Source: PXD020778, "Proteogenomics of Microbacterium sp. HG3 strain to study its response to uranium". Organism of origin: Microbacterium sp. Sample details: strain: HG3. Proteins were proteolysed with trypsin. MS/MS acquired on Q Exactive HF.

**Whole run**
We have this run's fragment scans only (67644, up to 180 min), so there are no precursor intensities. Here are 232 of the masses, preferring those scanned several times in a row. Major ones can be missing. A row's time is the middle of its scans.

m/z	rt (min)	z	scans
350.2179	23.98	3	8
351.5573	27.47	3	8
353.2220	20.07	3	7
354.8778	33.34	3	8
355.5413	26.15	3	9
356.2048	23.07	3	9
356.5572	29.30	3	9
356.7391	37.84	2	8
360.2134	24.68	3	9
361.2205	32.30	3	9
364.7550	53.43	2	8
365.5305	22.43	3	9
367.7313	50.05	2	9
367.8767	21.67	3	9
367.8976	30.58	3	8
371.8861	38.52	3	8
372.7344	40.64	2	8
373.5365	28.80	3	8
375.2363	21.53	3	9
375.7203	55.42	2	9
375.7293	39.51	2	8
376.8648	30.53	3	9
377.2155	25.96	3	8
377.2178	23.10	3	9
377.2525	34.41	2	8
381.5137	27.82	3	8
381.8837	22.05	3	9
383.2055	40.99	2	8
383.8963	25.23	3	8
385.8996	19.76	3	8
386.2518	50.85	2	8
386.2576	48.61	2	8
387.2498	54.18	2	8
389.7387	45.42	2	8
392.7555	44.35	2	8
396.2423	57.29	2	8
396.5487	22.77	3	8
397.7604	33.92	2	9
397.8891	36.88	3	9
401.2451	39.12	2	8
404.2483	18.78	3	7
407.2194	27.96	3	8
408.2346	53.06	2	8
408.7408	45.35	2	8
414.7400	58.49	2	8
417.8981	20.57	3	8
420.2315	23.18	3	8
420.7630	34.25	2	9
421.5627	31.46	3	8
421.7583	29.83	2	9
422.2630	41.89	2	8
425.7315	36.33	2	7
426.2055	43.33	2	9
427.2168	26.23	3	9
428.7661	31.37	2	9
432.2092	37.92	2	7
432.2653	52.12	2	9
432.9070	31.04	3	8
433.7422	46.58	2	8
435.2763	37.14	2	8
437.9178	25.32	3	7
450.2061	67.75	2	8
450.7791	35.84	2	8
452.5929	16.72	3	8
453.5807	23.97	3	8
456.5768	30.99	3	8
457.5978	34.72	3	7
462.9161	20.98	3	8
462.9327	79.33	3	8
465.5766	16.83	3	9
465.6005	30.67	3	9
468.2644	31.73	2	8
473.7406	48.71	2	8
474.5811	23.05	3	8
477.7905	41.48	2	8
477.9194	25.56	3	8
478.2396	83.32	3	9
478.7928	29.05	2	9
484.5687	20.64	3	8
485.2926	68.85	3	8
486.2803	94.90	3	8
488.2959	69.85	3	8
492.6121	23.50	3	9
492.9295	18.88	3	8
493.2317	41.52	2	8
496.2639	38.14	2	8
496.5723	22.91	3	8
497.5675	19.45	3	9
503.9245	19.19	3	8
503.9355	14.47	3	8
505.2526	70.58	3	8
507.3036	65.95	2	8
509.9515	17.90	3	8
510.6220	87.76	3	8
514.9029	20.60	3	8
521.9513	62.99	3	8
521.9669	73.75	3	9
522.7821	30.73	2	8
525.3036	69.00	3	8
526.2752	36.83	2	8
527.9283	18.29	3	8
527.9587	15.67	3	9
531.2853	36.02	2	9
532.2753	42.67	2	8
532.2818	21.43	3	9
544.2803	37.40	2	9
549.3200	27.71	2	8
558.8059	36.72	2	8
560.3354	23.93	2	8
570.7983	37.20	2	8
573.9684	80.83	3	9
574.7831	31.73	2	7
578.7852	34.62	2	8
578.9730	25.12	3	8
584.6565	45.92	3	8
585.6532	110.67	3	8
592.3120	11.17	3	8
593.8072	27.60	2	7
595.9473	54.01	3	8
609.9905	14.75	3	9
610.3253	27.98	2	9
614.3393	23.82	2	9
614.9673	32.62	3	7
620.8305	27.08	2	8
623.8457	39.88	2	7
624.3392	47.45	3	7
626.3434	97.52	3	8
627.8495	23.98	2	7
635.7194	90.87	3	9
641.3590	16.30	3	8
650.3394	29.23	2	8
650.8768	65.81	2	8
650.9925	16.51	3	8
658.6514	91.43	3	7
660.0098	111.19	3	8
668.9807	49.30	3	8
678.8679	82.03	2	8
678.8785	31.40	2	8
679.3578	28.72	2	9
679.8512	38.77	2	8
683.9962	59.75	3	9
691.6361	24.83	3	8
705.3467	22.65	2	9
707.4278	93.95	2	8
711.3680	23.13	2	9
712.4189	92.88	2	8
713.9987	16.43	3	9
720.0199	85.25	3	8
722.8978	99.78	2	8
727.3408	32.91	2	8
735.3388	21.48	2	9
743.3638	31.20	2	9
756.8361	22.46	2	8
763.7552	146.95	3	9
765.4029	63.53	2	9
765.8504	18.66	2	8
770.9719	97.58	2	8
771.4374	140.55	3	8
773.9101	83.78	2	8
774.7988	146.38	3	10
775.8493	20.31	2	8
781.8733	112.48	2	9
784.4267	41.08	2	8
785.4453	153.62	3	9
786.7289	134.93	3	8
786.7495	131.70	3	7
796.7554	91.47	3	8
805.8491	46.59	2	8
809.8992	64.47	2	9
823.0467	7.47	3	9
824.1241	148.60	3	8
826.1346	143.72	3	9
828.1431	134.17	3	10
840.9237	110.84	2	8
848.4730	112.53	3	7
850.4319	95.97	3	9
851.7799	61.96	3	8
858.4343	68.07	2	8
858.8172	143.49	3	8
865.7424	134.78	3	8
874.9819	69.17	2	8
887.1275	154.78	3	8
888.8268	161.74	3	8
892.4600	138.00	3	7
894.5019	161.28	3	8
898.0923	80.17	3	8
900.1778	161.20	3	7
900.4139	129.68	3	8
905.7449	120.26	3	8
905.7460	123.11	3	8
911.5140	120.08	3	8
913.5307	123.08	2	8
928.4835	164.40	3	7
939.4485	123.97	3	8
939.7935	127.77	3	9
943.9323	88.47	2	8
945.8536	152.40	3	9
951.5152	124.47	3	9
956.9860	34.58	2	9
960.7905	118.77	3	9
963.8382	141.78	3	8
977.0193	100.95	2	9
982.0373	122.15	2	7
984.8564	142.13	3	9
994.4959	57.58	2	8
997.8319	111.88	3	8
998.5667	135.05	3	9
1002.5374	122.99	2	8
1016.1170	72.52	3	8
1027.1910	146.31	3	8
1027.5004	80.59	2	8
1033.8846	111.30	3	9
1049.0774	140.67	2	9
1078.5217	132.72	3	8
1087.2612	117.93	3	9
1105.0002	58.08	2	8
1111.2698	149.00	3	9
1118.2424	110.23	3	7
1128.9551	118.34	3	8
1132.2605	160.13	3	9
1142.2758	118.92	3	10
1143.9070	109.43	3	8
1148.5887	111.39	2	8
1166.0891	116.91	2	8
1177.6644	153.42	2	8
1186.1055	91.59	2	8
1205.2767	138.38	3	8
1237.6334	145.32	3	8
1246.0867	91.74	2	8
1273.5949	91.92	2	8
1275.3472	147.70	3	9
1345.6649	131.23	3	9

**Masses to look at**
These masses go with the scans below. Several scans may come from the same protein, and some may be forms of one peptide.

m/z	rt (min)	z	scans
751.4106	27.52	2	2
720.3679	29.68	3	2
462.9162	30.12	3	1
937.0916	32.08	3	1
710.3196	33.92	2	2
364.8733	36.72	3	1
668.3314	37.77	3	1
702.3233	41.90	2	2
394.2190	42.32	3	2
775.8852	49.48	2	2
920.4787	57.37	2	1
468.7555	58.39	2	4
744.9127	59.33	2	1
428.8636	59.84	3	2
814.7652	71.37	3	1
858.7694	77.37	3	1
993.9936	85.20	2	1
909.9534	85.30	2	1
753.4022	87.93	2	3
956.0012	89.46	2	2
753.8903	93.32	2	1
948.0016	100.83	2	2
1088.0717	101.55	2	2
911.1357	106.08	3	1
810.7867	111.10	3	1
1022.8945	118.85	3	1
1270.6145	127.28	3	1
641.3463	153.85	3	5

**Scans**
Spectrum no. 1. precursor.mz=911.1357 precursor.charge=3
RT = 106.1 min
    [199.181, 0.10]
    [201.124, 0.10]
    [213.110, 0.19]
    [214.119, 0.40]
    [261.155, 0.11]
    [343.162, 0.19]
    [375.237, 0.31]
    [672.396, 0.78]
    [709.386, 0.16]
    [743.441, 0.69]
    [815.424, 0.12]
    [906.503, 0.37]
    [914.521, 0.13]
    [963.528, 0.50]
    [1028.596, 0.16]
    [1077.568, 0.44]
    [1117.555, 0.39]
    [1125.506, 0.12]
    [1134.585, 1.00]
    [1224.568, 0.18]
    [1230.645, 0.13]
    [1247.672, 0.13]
Peak assignments: int(TV) = 201.124 | b2 = 214.119 | b3 = 343.162 | y3 = 375.237 | y6 = 672.396 | b7 = 709.386 | y7 = 743.441 | y8 = 906.503 | y9 = 963.528 | y10 = 1077.568 | y11-17 = 1117.555 | b11 = 1125.506 | y11 = 1134.585 | b12 = 1224.568 | y12-17 = 1230.645 | y12 = 1247.672
Putative peptide: VNEPLGVADDDVFLLGNGYAPTVTVR
P(correct): 0.99

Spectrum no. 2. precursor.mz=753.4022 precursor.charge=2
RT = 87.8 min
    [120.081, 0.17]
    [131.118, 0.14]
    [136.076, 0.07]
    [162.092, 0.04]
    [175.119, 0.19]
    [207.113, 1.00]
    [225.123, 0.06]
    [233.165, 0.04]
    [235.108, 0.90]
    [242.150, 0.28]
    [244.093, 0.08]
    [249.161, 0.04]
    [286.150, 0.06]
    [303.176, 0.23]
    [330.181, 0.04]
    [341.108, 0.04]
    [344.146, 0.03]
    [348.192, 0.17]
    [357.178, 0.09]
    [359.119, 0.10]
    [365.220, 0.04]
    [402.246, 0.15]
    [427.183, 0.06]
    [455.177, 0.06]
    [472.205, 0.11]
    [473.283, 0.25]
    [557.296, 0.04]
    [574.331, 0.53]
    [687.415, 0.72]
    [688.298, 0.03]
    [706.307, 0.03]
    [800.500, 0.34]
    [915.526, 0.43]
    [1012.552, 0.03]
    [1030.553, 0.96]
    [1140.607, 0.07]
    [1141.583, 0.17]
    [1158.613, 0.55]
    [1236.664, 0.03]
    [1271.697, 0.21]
Peak assignments: imm. F = 120.081 | y1 = 175.119 | a2 = 207.113 | b2 = 235.108 | int(LQ) = 242.150 | int(QD) = 244.093 | y2-17 = 286.150 | y2 = 303.176 | b3-18 = 330.181 | int(DDI) = 344.146 | b3 = 348.192 | int(LQD) = 357.178 | int(QDD) = 359.119 | y3 = 402.246 | int(LQDD) = 472.205 | y4 = 473.283 | y5 = 574.331 | y6 = 687.415 | b6-18 = 688.298 | b6 = 706.307 | y7 = 800.500 | y8 = 915.526 | y9-18 = 1012.552 | y9 = 1030.553 | y10-18 = 1140.607 | y10-17 = 1141.583 | y10 = 1158.613 | y11 = 1271.697
Putative peptide: SFLQDDILTAVQR
P(correct): 0.99

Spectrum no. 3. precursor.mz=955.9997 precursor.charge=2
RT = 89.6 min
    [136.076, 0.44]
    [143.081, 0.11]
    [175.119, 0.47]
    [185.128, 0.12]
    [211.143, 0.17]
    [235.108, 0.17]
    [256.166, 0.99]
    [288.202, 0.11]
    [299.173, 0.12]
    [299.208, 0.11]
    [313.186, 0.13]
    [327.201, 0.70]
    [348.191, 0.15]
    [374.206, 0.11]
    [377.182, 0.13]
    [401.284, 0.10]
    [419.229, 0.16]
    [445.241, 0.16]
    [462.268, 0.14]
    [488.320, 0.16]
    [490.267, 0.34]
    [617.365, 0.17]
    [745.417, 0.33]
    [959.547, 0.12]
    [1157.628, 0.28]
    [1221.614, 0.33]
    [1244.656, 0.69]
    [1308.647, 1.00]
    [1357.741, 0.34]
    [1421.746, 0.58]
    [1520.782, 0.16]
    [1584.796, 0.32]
Peak assignments: imm. Y = 136.076 | b2 = 143.081 | y1 = 175.119 | int(AL) = 185.128 | int(AY) = 235.108 | b3 = 256.166 | y2 = 288.202 | a4 = 299.208 | b4 = 327.201 | int(LAY) = 348.191 | y3 = 401.284 | int(ALAY) = 419.229 | a5 = 462.268 | y4 = 488.320 | b5 = 490.267 | y5 = 617.365 | y6 = 745.417 | y8 = 959.547 | y10 = 1221.614 | y11-64 = 1244.656 | y11 = 1308.647 | y12-64 = 1357.741 | y12 = 1421.746 | y13 = 1584.796
Putative peptide: AALAYLSDM[+15.9949]TIQESILR
P(correct): 0.99

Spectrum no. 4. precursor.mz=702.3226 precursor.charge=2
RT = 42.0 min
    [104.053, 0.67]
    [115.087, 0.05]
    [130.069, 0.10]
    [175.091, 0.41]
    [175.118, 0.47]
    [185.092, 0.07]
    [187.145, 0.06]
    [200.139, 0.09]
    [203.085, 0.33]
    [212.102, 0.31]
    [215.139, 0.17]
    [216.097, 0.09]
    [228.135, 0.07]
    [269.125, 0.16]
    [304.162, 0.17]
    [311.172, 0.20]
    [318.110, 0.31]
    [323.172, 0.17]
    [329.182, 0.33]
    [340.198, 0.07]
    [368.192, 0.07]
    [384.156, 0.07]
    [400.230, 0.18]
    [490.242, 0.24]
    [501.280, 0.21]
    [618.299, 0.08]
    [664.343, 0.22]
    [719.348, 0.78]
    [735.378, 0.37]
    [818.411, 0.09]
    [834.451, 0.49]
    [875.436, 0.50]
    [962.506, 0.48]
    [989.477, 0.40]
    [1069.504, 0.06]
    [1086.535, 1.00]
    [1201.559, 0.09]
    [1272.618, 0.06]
Peak assignments: imm. M = 104.053 | a2 = 175.091 | y1 = 175.118 | b2 = 203.085 | int(PN) = 212.102 | int(PNG) = 269.125 | y2 = 304.162 | b3 = 318.110 | int(PNGV) = 368.192 | y3 = 490.242 | y4 = 618.299 | y5 = 719.348 | y6 = 818.411 | y7 = 875.436 | y8 = 989.477 | y9-17 = 1069.504 | y9 = 1086.535 | y10 = 1201.559
Putative peptide: MADPNGVTQWER
P(correct): 0.99
Probable second peptide in the scan: ITNLQVAYTPQR/2 at m/z 702.39, with b2 = 215.139 | b3 = 329.182 | y3 = 400.230 | y4 = 501.280 | y5 = 664.343 | y6 = 735.378 | y7 = 834.451 | y8 = 962.506

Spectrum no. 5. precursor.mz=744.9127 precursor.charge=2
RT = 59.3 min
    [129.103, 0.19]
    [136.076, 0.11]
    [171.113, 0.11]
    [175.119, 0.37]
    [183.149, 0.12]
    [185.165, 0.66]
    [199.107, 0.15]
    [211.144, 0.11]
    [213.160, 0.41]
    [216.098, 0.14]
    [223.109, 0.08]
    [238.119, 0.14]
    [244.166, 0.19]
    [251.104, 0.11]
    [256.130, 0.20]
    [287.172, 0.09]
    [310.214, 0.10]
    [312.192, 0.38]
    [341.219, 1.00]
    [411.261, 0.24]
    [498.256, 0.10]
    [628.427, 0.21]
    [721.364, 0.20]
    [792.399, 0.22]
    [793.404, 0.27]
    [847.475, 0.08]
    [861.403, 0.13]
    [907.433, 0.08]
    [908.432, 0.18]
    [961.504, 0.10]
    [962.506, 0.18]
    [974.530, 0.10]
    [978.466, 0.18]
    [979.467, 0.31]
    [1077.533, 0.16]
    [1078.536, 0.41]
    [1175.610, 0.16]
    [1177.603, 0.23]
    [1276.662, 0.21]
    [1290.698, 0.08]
Peak assignments: y1 = 175.119 | b3-18 = 238.119 | b3 = 256.130 | b5 = 498.256 | y5 = 628.427 | b8 = 861.403
Putative peptide: PSALEFTDVVVRR
P(correct): 0.90
Probable second peptide in the scan: TPIVVADAPGFASSR/2 at m/z 744.40, with b2 = 199.107 | b3 = 312.192 | b4 = 411.261 | y7 = 721.364 | y8 = 792.399 | y9 = 907.433 | y10 = 978.466 | y11 = 1077.533

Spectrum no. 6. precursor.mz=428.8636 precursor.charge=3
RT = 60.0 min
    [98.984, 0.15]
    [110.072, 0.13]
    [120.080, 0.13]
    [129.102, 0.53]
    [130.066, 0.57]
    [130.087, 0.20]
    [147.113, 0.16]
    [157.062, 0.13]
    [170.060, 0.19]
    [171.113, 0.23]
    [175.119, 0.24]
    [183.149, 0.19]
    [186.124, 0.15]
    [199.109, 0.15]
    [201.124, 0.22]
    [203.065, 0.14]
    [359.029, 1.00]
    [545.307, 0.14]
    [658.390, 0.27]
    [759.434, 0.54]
Peak assignments: no assignments
Putative peptide: none found

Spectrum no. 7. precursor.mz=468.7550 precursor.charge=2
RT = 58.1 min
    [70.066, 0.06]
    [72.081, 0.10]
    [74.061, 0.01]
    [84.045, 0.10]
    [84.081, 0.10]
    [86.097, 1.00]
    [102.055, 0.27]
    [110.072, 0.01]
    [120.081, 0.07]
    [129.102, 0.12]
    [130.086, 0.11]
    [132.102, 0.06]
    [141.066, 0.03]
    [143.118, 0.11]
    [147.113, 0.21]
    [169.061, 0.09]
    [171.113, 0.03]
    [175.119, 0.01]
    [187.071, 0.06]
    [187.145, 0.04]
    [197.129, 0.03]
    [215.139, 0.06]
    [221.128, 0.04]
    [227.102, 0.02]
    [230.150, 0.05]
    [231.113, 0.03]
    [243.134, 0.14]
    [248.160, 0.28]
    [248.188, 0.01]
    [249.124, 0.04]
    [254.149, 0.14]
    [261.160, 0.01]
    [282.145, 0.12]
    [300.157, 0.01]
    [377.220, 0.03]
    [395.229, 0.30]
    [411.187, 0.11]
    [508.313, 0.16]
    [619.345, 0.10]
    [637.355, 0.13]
Peak assignments: imm. T = 74.061 | imm. E-18 = 84.045 | imm. K-17 = 84.081 | imm. L/I = 86.097 | a1 = 102.055 | imm. F = 120.081 | y1-18 = 129.102 | y1-17 = 130.086 | int(GL-28) = 143.118 | y1 = 147.113 | b2-18 = 169.061 | int(GL) = 171.113 | b2 = 187.071 | int(LE-28) = 215.139 | int(FT-28) = 221.128 | y2-18 = 230.150 | int(FT-18) = 231.113 | int(LE) = 243.134 | y2 = 248.160 | int(FT) = 249.124 | int(IF) = 261.160 | b3-18 = 282.145 | b3 = 300.157 | y3-18 = 377.220 | y3 = 395.229 | b4-18 = 411.187 | y4 = 508.313 | y5-18 = 619.345 | y5 = 637.355
Putative peptide: EGLEIFTK
P(correct): 0.99

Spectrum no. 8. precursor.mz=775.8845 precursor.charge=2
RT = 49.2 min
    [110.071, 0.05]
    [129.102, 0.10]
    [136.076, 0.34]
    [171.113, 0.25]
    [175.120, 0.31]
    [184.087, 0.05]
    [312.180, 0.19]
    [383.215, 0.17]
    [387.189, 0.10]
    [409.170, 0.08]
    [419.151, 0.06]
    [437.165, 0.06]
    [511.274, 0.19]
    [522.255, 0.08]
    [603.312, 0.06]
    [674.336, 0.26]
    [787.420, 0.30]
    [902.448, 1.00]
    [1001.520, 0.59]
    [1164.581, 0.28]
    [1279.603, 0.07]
Peak assignments: imm. H = 110.071 | imm. Y = 136.076 | b2 = 171.113 | y1 = 175.120 | y2 = 312.180 | y3 = 383.215 | b4 = 387.189 | int(GTDY) = 437.165 | y4 = 511.274 | y5 = 674.336 | y6 = 787.420 | y7 = 902.448 | y8 = 1001.520 | y9 = 1164.581 | y10 = 1279.603
Putative peptide: LGTDYVDLYQAHR
P(correct): 0.99

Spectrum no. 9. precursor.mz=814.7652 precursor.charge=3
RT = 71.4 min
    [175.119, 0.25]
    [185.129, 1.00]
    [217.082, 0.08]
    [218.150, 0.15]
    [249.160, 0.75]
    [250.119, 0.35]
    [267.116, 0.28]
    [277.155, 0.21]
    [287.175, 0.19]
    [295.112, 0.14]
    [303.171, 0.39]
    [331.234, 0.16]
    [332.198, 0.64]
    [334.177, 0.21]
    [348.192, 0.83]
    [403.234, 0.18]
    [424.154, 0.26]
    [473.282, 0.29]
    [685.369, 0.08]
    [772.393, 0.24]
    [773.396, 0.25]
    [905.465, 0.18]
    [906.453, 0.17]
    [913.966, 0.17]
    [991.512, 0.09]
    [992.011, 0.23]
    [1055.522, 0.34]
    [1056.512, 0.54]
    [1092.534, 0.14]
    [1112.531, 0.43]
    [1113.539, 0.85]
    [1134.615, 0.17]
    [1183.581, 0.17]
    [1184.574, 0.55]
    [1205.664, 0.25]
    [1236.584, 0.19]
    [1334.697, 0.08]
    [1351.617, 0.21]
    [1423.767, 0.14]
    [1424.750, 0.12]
Peak assignments: b2 = 185.129 | y2 = 218.150 | y3 = 331.234 | int(YIG) = 334.177 | b3 = 348.192 | y18(2+) = 991.512 | y13 = 1423.767
Putative peptide: ALYIGVSEWTAEQLREGHALAK
P(correct): 0.90

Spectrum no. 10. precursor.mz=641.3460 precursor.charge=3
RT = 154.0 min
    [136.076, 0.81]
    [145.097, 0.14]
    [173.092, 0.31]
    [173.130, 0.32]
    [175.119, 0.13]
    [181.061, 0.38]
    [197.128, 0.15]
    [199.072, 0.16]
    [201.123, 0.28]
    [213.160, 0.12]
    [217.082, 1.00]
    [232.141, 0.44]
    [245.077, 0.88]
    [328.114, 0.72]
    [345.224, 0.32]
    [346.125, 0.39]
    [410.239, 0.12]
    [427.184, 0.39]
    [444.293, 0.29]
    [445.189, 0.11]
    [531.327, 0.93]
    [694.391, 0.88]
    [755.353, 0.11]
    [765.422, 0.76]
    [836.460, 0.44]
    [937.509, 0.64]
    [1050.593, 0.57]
Peak assignments: imm. Y = 136.076 | int(TA-28) = 145.097 | int(TA) = 173.092 | int(TV-28) = 173.130 | y1 = 175.119 | int(TV) = 201.123 | int(VL) = 213.160 | a2 = 217.082 | y2 = 232.141 | b2 = 245.077 | b3-18 = 328.114 | y3 = 345.224 | b3 = 346.125 | b4-18 = 427.184 | y4 = 444.293 | b4 = 445.189 | y5 = 531.327 | y6 = 694.391 | b7-18 = 755.353 | y7 = 765.422 | y8 = 836.460 | y9 = 937.509 | y10 = 1050.593
Putative peptide: DETVLNTVLTAAYSVLGR
P(correct): 0.99

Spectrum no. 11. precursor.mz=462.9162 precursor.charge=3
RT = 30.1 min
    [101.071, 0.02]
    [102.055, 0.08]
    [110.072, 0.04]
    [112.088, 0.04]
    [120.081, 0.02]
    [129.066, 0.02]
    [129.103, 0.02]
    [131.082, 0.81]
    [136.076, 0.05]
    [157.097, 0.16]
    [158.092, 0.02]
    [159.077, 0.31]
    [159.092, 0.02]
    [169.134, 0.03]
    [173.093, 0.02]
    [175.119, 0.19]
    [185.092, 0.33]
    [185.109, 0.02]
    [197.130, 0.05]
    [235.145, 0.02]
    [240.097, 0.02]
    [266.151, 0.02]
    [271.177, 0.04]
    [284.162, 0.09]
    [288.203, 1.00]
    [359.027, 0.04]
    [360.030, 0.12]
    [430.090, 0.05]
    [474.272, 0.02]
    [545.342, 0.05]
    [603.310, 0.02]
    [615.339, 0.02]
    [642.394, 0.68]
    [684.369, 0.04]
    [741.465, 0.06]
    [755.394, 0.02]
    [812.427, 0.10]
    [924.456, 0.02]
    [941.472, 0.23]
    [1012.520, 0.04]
Peak assignments: imm. Q = 101.071 | imm. E = 102.055 | imm. R-17 = 112.088 | a2 = 131.082 | y1-17 = 158.092 | b2 = 159.077 | y1 = 175.119 | y2-17 = 271.177 | y2 = 288.203 | y4 = 474.272 | y5 = 603.310 | y6-18 = 684.369
Putative peptide: SAEQLRVEADLR
P(correct): 0.90
Probable second peptide in the scan: SPVPGTLVR/2 at m/z 463.28, with b2 = 185.092 | b3 = 284.162 | y5 = 545.342 | y6 = 642.394 | y7 = 741.465

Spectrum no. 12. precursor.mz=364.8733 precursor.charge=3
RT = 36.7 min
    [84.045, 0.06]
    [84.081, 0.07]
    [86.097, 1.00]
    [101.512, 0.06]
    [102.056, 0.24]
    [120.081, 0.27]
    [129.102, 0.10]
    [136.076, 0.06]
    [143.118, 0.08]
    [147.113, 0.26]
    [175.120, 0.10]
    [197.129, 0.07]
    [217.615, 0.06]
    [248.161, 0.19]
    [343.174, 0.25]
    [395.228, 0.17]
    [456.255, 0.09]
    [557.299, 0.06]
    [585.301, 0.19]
Against scan 7, the neutral mass is about 156.10 Da heavier. Recurring here: that scan's y1, y2 and y3. Shifted by that mass: scan 7's b2 to 343.174 (b3 here), b3 to 456.255 (b4 here).
Peak assignments: imm. E-18 = 84.045 | imm. K-17 = 84.081 | imm. L/I = 86.097 | imm. E = 102.056 | imm. F = 120.081 | y1-18 = 129.102 | y1 = 147.113 | y2 = 248.161 | b3 = 343.174 | y3 = 395.228 | b4 = 456.255 | b5 = 585.301
Putative peptide: REGLEIFTK
P(correct): 0.99

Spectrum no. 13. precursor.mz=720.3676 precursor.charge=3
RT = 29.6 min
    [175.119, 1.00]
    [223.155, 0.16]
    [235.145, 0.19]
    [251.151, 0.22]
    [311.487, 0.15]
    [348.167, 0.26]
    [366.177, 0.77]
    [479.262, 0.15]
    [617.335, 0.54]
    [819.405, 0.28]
Peak assignments: y1 = 175.119 | int(HL-28) = 223.155 | int(HL) = 251.151 | b3-18 = 348.167 | b3 = 366.177 | b4 = 479.262 | y5 = 617.335 | y7 = 819.405
Putative peptide: LDHLADRTFGTLSDGEQKR
P(correct): 0.90

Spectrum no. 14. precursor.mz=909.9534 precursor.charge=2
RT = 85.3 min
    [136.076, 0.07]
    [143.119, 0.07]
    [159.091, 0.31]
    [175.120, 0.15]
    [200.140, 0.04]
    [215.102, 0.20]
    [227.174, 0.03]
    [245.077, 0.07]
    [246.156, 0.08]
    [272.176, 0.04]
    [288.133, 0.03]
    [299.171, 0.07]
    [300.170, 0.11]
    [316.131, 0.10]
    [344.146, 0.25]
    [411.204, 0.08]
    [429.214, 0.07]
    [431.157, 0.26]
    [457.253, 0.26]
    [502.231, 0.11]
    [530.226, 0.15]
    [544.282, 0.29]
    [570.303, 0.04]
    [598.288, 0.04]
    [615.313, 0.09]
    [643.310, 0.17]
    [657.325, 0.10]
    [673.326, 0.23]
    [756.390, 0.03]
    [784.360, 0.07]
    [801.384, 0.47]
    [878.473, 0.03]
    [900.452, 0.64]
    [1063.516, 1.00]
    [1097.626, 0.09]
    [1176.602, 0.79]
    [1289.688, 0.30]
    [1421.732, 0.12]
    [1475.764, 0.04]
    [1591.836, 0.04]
Peak assignments: imm. Y = 136.076 | imm. W = 159.091 | y1 = 175.120 | b2 = 215.102 | int(LL) = 227.174 | int(DE) = 245.077 | y2 = 246.156 | int(WL-28) = 272.176 | int(EW-28) = 288.133 | int(WL) = 300.170 | int(EW) = 316.131 | b3 = 344.146 | int(EWL-18) = 411.204 | int(EWL) = 429.214 | int(DEW) = 431.157 | y4 = 457.253 | a4 = 502.231 | b4 = 530.226 | y5 = 544.282 | a5 = 615.313 | b5 = 643.310 | y6 = 673.326 | b6 = 756.390 | y7-17 = 784.360 | y7 = 801.384 | y8 = 900.452 | y9 = 1063.516 | y10 = 1176.602 | y11 = 1289.688 | y12 = 1475.764
Putative peptide: VDEWLLYVQESPNAR
P(correct): 0.99
Probable second peptide in the scan: QVAVSEDVILIDQYAR/2 at m/z 909.98, with b3 = 299.171 | y7 = 878.473 | y12 = 1421.732 | y14 = 1591.836

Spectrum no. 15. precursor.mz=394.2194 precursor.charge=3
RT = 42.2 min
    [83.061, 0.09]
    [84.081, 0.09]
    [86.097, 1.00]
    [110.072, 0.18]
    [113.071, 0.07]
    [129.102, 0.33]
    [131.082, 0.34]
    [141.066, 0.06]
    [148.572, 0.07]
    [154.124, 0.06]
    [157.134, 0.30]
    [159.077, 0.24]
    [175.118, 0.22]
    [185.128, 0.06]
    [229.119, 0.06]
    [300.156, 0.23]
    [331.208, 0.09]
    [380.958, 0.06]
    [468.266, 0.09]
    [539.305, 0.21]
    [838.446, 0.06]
Peak assignments: imm. L/I = 86.097 | imm. H = 110.072 | a2 = 131.082 | b2-18 = 141.066 | int(AL-28) = 157.134 | b2 = 159.077 | y1 = 175.118 | int(AL) = 185.128 | int(LD) = 229.119 | int(ALD) = 300.156 | y3 = 331.208 | y4 = 468.266 | y5 = 539.305 | y8 = 838.446
Putative peptide: ASALDAIAHGVR
P(correct): 0.99

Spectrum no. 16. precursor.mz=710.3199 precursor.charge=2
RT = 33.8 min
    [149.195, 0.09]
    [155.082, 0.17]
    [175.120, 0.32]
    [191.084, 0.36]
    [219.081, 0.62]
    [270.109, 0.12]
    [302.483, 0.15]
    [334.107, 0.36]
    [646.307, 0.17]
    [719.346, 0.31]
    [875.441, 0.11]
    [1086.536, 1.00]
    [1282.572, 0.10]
Compared with scan 4, the neutral mass is about 15.99 Da heavier. Shared peaks include scan 4's y1, y5, y7 and y9. Moved by the same mass: scan 4's b2 to 219.081, b3 to 334.107.
Peak assignments: b2-64 = 155.082 | y1 = 175.120 | a2 = 191.084 | b2 = 219.081 | b3-64 = 270.109 | b3 = 334.107 | y5 = 719.346 | y7 = 875.441 | y9 = 1086.536
Putative peptide: M[+15.9949]ADPNGVTQWER
P(correct): 0.90

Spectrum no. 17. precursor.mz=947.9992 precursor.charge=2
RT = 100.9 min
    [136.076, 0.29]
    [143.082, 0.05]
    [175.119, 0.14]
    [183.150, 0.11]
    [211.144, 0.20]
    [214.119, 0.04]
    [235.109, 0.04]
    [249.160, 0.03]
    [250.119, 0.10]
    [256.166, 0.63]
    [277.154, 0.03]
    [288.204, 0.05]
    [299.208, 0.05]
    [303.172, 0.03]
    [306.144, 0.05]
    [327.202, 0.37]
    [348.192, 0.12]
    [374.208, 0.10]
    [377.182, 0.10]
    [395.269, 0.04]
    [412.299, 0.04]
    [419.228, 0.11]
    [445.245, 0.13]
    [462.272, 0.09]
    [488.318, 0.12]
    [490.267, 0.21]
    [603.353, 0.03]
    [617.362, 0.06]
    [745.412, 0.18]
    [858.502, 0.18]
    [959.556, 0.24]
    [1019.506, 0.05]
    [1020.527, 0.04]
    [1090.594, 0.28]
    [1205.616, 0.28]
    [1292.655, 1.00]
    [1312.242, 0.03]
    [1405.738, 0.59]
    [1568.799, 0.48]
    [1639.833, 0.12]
Compared with scan 3, the neutral mass is about 16.00 Da lighter. Recurring here: scan 3's b4, b5, y1, y2, y4, y5, y6 and y8. Moved by the same mass: scan 3's y10 to 1205.616, y11 to 1292.655, y12 to 1405.738, y13 to 1568.799.
Peak assignments: imm. Y = 136.076 | b2 = 143.082 | y1 = 175.119 | int(AY) = 235.109 | int(YL-28) = 249.160 | b3 = 256.166 | int(YL) = 277.154 | y2 = 288.204 | a4 = 299.208 | b4 = 327.202 | int(LAY) = 348.192 | int(ALAY) = 419.228 | a5 = 462.272 | y4 = 488.318 | b5 = 490.267 | b6 = 603.353 | y5 = 617.362 | y6 = 745.412 | y7 = 858.502 | y8 = 959.556 | y9 = 1090.594 | y10 = 1205.616 | y11 = 1292.655 | y12 = 1405.738 | y13 = 1568.799 | y14 = 1639.833
Putative peptide: AALAYLSDMTIQESILR
P(correct): 0.99

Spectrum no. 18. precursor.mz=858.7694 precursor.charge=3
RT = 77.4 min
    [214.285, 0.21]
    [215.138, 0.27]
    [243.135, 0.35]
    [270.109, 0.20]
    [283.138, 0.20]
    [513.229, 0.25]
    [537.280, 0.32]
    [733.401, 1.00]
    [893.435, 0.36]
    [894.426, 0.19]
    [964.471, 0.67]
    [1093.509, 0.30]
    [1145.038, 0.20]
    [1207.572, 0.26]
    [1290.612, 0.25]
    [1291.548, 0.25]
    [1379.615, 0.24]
Peak assignments: b3-18 = 270.109 | y4 = 537.280 | y6 = 733.401 | y7 = 893.435 | y8 = 964.471 | y9 = 1093.509 | y10 = 1207.572 | y11-18 = 1290.612
Putative peptide: ESAASTPPGAVLLATNEAC[+57.0215]PVQAYR selected as M+1
P(correct): 0.90

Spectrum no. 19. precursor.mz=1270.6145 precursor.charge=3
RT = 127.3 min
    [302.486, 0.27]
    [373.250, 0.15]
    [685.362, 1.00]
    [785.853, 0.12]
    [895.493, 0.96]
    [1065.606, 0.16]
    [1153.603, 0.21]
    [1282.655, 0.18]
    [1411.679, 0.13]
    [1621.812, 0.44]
Peak assignments: y3 = 373.250 | y10 = 1153.603 | y11 = 1282.655 | y12 = 1411.679 | y14 = 1621.812
Putative peptide: LGTDYVDLYQAHRFDYETPLEETFQAFADVVR selected as M+1
P(correct): 0.60
Lower-ranked matches: none of these, 0.40

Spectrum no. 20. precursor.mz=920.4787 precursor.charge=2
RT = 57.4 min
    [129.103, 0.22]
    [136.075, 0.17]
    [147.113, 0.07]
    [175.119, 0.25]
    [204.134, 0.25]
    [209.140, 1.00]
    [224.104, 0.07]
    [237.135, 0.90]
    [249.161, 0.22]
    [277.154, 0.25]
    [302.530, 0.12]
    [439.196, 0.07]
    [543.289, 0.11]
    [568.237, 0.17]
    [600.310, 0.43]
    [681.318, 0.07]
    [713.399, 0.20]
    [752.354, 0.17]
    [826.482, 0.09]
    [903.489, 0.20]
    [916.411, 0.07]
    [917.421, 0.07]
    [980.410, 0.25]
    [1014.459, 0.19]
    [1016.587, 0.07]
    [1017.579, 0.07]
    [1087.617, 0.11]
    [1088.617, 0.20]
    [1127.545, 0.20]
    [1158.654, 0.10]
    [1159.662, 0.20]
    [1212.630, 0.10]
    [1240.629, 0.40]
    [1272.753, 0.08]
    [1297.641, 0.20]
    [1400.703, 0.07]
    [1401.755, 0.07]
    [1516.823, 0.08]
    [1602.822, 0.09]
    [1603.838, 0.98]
Peak assignments: y1-18 = 129.103 | y1 = 147.113 | y2 = 204.134 | y6 = 543.289 | y7 = 600.310 | y8 = 713.399 | y9 = 826.482 | b8 = 1014.459 | b9 = 1127.545 | a10 = 1212.630 | b10 = 1240.629 | b11 = 1297.641
Putative peptide: VDDDQRWVILGPNGAGK
P(correct): 0.90
Probable second peptide in the scan: HVSDELAAIEEAGLTKR/2 at m/z 919.99, with y1 = 175.119 | b2 = 237.135 | b4 = 439.196 | b5 = 568.237 | b6 = 681.318 | b7 = 752.354 | y8 = 903.489 | y10 = 1087.617 | y11 = 1158.654

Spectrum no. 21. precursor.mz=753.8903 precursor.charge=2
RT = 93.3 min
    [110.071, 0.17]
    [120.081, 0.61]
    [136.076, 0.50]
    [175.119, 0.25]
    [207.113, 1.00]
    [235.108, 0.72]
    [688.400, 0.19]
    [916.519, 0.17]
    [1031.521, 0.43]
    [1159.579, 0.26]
Compared with scan 2, the neutral mass is about 0.98 Da heavier. Recurring here: scan 2's b2 and y1. Moved by the same mass: that scan's y6 to 688.400, y8 to 916.519, y9 to 1031.521, y10 to 1159.579.
Peak assignments: imm. F = 120.081 | y1 = 175.119 | a2 = 207.113 | b2 = 235.108 | y6 = 688.400 | y8 = 916.519 | y9 = 1031.521 | y10 = 1159.579
Putative peptide: SFLQDDILTAVQ[+0.9840]R
P(correct): 0.95

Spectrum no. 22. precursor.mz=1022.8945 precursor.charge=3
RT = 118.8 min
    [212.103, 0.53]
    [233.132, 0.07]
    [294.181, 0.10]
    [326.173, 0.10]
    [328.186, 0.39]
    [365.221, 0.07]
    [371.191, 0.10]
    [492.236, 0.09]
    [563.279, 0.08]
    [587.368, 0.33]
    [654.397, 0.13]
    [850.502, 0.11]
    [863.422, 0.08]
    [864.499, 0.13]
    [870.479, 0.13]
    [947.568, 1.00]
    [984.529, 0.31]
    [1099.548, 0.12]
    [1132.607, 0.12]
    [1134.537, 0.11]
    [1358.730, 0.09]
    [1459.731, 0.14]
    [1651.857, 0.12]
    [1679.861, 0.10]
Peak assignments: no assignments
Putative peptide: no peptide assigned

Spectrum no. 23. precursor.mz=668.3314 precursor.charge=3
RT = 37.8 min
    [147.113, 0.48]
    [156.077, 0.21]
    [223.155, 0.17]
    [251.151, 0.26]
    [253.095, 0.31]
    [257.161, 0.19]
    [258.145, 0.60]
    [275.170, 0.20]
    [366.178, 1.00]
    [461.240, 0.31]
Peak assignments: y1 = 147.113 | int(HL-28) = 223.155 | int(HL) = 251.151 | int(DH) = 253.095 | y2-18 = 257.161 | y2-17 = 258.145 | y2 = 275.170 | b3 = 366.178 | y4 = 461.240
Putative peptide: LDHLADRTFGTLSDGEQK
P(correct): 0.60
Lower-ranked matches: none of these, 0.40

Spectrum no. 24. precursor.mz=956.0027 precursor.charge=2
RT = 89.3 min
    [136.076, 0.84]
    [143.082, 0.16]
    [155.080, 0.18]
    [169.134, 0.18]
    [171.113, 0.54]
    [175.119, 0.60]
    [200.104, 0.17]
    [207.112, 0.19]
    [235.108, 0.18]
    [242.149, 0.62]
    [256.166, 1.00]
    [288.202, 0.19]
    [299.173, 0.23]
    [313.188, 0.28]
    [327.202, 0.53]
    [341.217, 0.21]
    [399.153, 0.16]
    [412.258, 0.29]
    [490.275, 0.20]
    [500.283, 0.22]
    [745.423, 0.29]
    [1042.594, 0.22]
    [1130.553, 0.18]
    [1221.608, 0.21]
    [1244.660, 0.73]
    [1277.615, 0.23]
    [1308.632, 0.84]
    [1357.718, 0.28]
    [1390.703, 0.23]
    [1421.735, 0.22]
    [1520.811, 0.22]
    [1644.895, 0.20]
The same precursor as scan 3 and at about the same time. Recurring here: scan 3's b4, b5, y1, y2, y6, y10, y11 and y12.
Peak assignments: imm. Y = 136.076 | b2 = 143.082 | y1 = 175.119 | int(AY-28) = 207.112 | int(AY) = 235.108 | int(IQ) = 242.149 | b3 = 256.166 | y2 = 288.202 | b4 = 327.202 | b5 = 490.275 | y6 = 745.423 | y9-64 = 1042.594 | y10 = 1221.608 | b12-17 = 1277.615 | y11 = 1308.632 | y12 = 1421.735
Putative peptide: AALAYLSDM[+15.9949]TIQESILR
P(correct): 0.99

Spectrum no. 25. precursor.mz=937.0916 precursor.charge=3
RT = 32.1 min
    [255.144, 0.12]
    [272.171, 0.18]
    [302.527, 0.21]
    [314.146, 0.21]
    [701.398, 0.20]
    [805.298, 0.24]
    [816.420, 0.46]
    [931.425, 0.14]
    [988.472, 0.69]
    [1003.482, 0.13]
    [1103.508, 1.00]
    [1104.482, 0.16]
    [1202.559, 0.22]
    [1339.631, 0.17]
Peak assignments: y2-17 = 255.144 | y2 = 272.171 | b4 = 314.146 | y6 = 701.398 | b9 = 805.298 | y7 = 816.420 | parent-17(3+) = 931.425 | y9 = 988.472 | y10 = 1103.508 | y11 = 1202.559 | y12 = 1339.631
Putative peptide: GAANSDSSDPLRPSDHVDGDDSITQPR
P(correct): 0.90

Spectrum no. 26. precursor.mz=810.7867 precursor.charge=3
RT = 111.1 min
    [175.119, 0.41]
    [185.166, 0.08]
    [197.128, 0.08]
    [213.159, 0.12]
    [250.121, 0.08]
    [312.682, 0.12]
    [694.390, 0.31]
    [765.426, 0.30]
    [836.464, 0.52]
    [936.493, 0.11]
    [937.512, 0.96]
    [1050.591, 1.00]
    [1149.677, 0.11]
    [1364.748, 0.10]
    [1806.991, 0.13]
Against scan 10, the neutral mass is about 508.32 Da heavier. Recurring here: that scan's y1, y6, y7, y8, y9 and y10.
Peak assignments: y1 = 175.119 | int(VL-28) = 185.166 | int(VP) = 197.128 | int(VL) = 213.159 | b5(2+) = 312.682 | y6 = 694.390 | y7 = 765.426 | y8 = 836.464 | b8-17 = 936.493 | y9 = 937.512 | y10 = 1050.591 | y11 = 1149.677 | y13 = 1364.748 | y17 = 1806.991
Putative peptide: RVPRDETVLNTVLTAAYSVLGR
P(correct): 0.90

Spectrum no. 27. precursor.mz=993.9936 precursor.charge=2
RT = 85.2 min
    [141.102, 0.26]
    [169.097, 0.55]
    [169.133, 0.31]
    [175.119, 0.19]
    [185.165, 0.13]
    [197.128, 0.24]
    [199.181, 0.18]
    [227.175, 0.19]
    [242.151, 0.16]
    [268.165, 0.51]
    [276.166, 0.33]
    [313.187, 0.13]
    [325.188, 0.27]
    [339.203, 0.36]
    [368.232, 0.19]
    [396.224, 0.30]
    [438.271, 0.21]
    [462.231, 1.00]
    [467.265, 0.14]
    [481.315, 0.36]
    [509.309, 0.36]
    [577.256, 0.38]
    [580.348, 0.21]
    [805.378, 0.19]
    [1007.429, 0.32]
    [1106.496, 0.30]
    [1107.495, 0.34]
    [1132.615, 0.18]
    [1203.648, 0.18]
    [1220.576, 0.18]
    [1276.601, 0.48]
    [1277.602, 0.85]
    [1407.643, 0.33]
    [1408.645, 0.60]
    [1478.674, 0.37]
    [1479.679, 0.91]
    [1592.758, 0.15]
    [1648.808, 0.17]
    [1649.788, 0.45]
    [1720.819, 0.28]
Peak assignments: no assignments
Putative peptide: no reliable match

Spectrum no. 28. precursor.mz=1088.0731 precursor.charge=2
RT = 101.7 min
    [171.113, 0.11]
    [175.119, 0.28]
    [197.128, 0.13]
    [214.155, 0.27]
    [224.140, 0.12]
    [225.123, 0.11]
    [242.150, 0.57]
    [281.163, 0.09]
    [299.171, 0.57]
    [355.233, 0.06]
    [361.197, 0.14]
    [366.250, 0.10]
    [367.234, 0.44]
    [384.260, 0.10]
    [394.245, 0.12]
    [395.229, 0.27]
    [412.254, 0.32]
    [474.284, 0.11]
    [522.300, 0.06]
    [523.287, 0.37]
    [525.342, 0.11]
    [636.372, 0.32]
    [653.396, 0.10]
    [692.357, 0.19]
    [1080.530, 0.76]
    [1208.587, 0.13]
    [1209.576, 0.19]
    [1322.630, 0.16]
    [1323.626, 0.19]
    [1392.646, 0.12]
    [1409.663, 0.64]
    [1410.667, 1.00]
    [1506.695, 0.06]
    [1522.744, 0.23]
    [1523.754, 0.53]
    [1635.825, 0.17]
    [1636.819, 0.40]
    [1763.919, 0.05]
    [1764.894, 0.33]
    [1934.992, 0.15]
Peak assignments: int(LG) = 171.113 | y1 = 175.119 | a2 = 214.155 | b2-18 = 224.140 | b2-17 = 225.123 | b2 = 242.150 | b3-18 = 281.163 | b3 = 299.171 | int(IQL) = 355.233 | y2 = 361.197 | a4 = 384.260 | b4-18 = 394.245 | b4-17 = 395.229 | b4 = 412.254 | y3 = 474.284 | b5-18 = 522.300 | b5-17 = 523.287 | b6-17 = 636.372 | b6 = 653.396 | y5 = 692.357 | y8 = 1080.530 | y9 = 1208.587 | y10 = 1322.630 | y10 13C = 1323.626 | y11-17 = 1392.646 | y11 = 1409.663 | y11 13C = 1410.667 | y12 = 1522.744 | y13 = 1635.825
Putative peptide: QLGIQLISNQPQYSMLWR
P(correct): 0.99

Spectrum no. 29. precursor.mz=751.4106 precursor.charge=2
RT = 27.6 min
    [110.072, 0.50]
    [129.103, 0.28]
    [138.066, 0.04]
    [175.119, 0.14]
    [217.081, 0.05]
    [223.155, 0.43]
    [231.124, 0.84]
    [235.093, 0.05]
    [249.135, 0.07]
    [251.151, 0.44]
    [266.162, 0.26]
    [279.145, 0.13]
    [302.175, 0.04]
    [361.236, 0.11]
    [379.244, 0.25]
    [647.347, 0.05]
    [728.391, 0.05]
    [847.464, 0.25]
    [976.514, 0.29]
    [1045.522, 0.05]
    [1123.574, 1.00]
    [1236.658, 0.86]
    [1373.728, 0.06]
Peak assignments: imm. H = 110.072 | y1 = 175.119 | int(ES) = 217.081 | int(HI-28) = 223.155 | b2-17 = 249.135 | int(HI) = 251.151 | b2 = 266.162 | b3-18 = 361.236 | b3 = 379.244 | y6 = 647.347 | y8 = 847.464 | y9 = 976.514 | y10 = 1123.574 | y11 = 1236.658 | y12 = 1373.728
Putative peptide: KHIFESINGSLTR
P(correct): 0.99

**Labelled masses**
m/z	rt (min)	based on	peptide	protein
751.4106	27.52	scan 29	KHIFESINGSLTR	Aldo/keto reductase family protein (A0ACD4B5G6)
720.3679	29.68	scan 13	LDHLADRTFGTLSDGEQKR	ABC transporter ATP-binding protein (A0ACD4BAW6)
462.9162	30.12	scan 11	SAEQLRVEADLR	a variant or close relative of GMP synthase (A0ACD4B4I4)
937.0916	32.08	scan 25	GAANSDSSDPLRPSDHVDGDDSITQPR	Cytochrome c biogenesis protein ResB (A0A4Y4BBB3)
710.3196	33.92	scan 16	M[+15.9949]ADPNGVTQWER	Cytochrome c biogenesis protein ResB (A0A4Y4BBB3)
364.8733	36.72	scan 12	REGLEIFTK	Aldo/keto reductase family protein (A0ACD4B5G6)
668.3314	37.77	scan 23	LDHLADRTFGTLSDGEQK (uncertain)	ABC transporter ATP-binding protein (A0ACD4BAW6), if the peptide is right
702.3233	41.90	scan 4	MADPNGVTQWER	Cytochrome c biogenesis protein ResB (A0A4Y4BBB3)
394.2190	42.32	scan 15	ASALDAIAHGVR	-
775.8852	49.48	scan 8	LGTDYVDLYQAHR	Aldo/keto reductase family protein (A0ACD4B5G6)
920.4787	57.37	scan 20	VDDDQRWVILGPNGAGK	ABC transporter ATP-binding protein (A0ACD4BAW6)
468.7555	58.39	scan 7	EGLEIFTK	Aldo/keto reductase family protein (A0ACD4B5G6)
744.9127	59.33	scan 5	PSALEFTDVVVRR	ABC transporter ATP-binding protein (A0ACD4BAW6)
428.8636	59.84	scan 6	not assigned	-
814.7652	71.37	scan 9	ALYIGVSEWTAEQLREGHALAK	Aldo/keto reductase family protein (A0ACD4B5G6)
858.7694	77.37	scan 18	ESAASTPPGAVLLATNEAC[+57.0215]PVQAYR selected as M+1	GMP synthase (A0ACD4B4I4)
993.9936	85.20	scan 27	not assigned	-
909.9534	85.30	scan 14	VDEWLLYVQESPNAR	Acyl-CoA thioesterase 2 (A0AAD3X4U4)
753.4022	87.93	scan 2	SFLQDDILTAVQR	Aldo/keto reductase family protein (A0ACD4B5G6)
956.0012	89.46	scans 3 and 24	AALAYLSDM[+15.9949]TIQESILR	Acyl-CoA thioesterase 2 (A0AAD3X4U4)
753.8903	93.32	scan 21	SFLQDDILTAVQ[+0.9840]R	Aldo/keto reductase family protein (A0ACD4B5G6)
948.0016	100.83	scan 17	AALAYLSDMTIQESILR	Acyl-CoA thioesterase 2 (A0AAD3X4U4)
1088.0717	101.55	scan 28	QLGIQLISNQPQYSMLWR	Aldo/keto reductase family protein (A0ACD4B5G6)
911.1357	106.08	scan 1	VNEPLGVADDDVFLLGNGYAPTVTVR	Cytochrome c biogenesis protein ResB (A0A4Y4BBB3)
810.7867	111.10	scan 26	RVPRDETVLNTVLTAAYSVLGR	ABC transporter ATP-binding protein (A0ACD4BAW6)
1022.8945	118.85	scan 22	not assigned	-
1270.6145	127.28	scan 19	LGTDYVDLYQAHRFDYETPLEETFQAFADVVR selected as M+1 (uncertain)	Aldo/keto reductase family protein (A0ACD4B5G6), if the peptide is right
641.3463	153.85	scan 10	DETVLNTVLTAAYSVLGR	ABC transporter ATP-binding protein (A0ACD4BAW6)

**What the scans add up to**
- Scans 1, 4, 16 and 25: 3 peptides of Cytochrome c biogenesis protein ResB (MLI01_20580, A0A4Y4BBB3, Microbacterium maritypicum). These scans cover residues 30-56, 97-108 and 339-364 of its 618 residues.
- Scans 2, 7, 8, 9, 12, 21, 28 and 29: 7 peptides of Aldo/keto reductase family protein (NMQ05_16150, A0ACD4B5G6, Microbacterium maritypicum). These scans cover residues 73-81, 99-124, 147-186 and 242-254 of its 337 residues. Scan 19 may belong here too.
- Scans 3, 14, 17 and 24: 2 peptides of Acyl-CoA thioesterase 2 (F6W70_07915, A0AAD3X4U4, Microbacterium maritypicum). These scans cover residues 204-220 and 248-262 of its 296 residues.
- Scans 5, 10, 13, 20 and 26: 5 peptides of ABC transporter ATP-binding protein (NMQ05_08180, A0ACD4BAW6, Microbacterium maritypicum). These scans cover residues 2-14, 27-43, 90-111 and 133-151 of its 261 residues. Scan 23 may belong here too.
- Scans 11 and 18: 2 peptides of GMP synthase (NMQ05_15070, A0ACD4B4I4, Microbacterium maritypicum) or of its close relatives.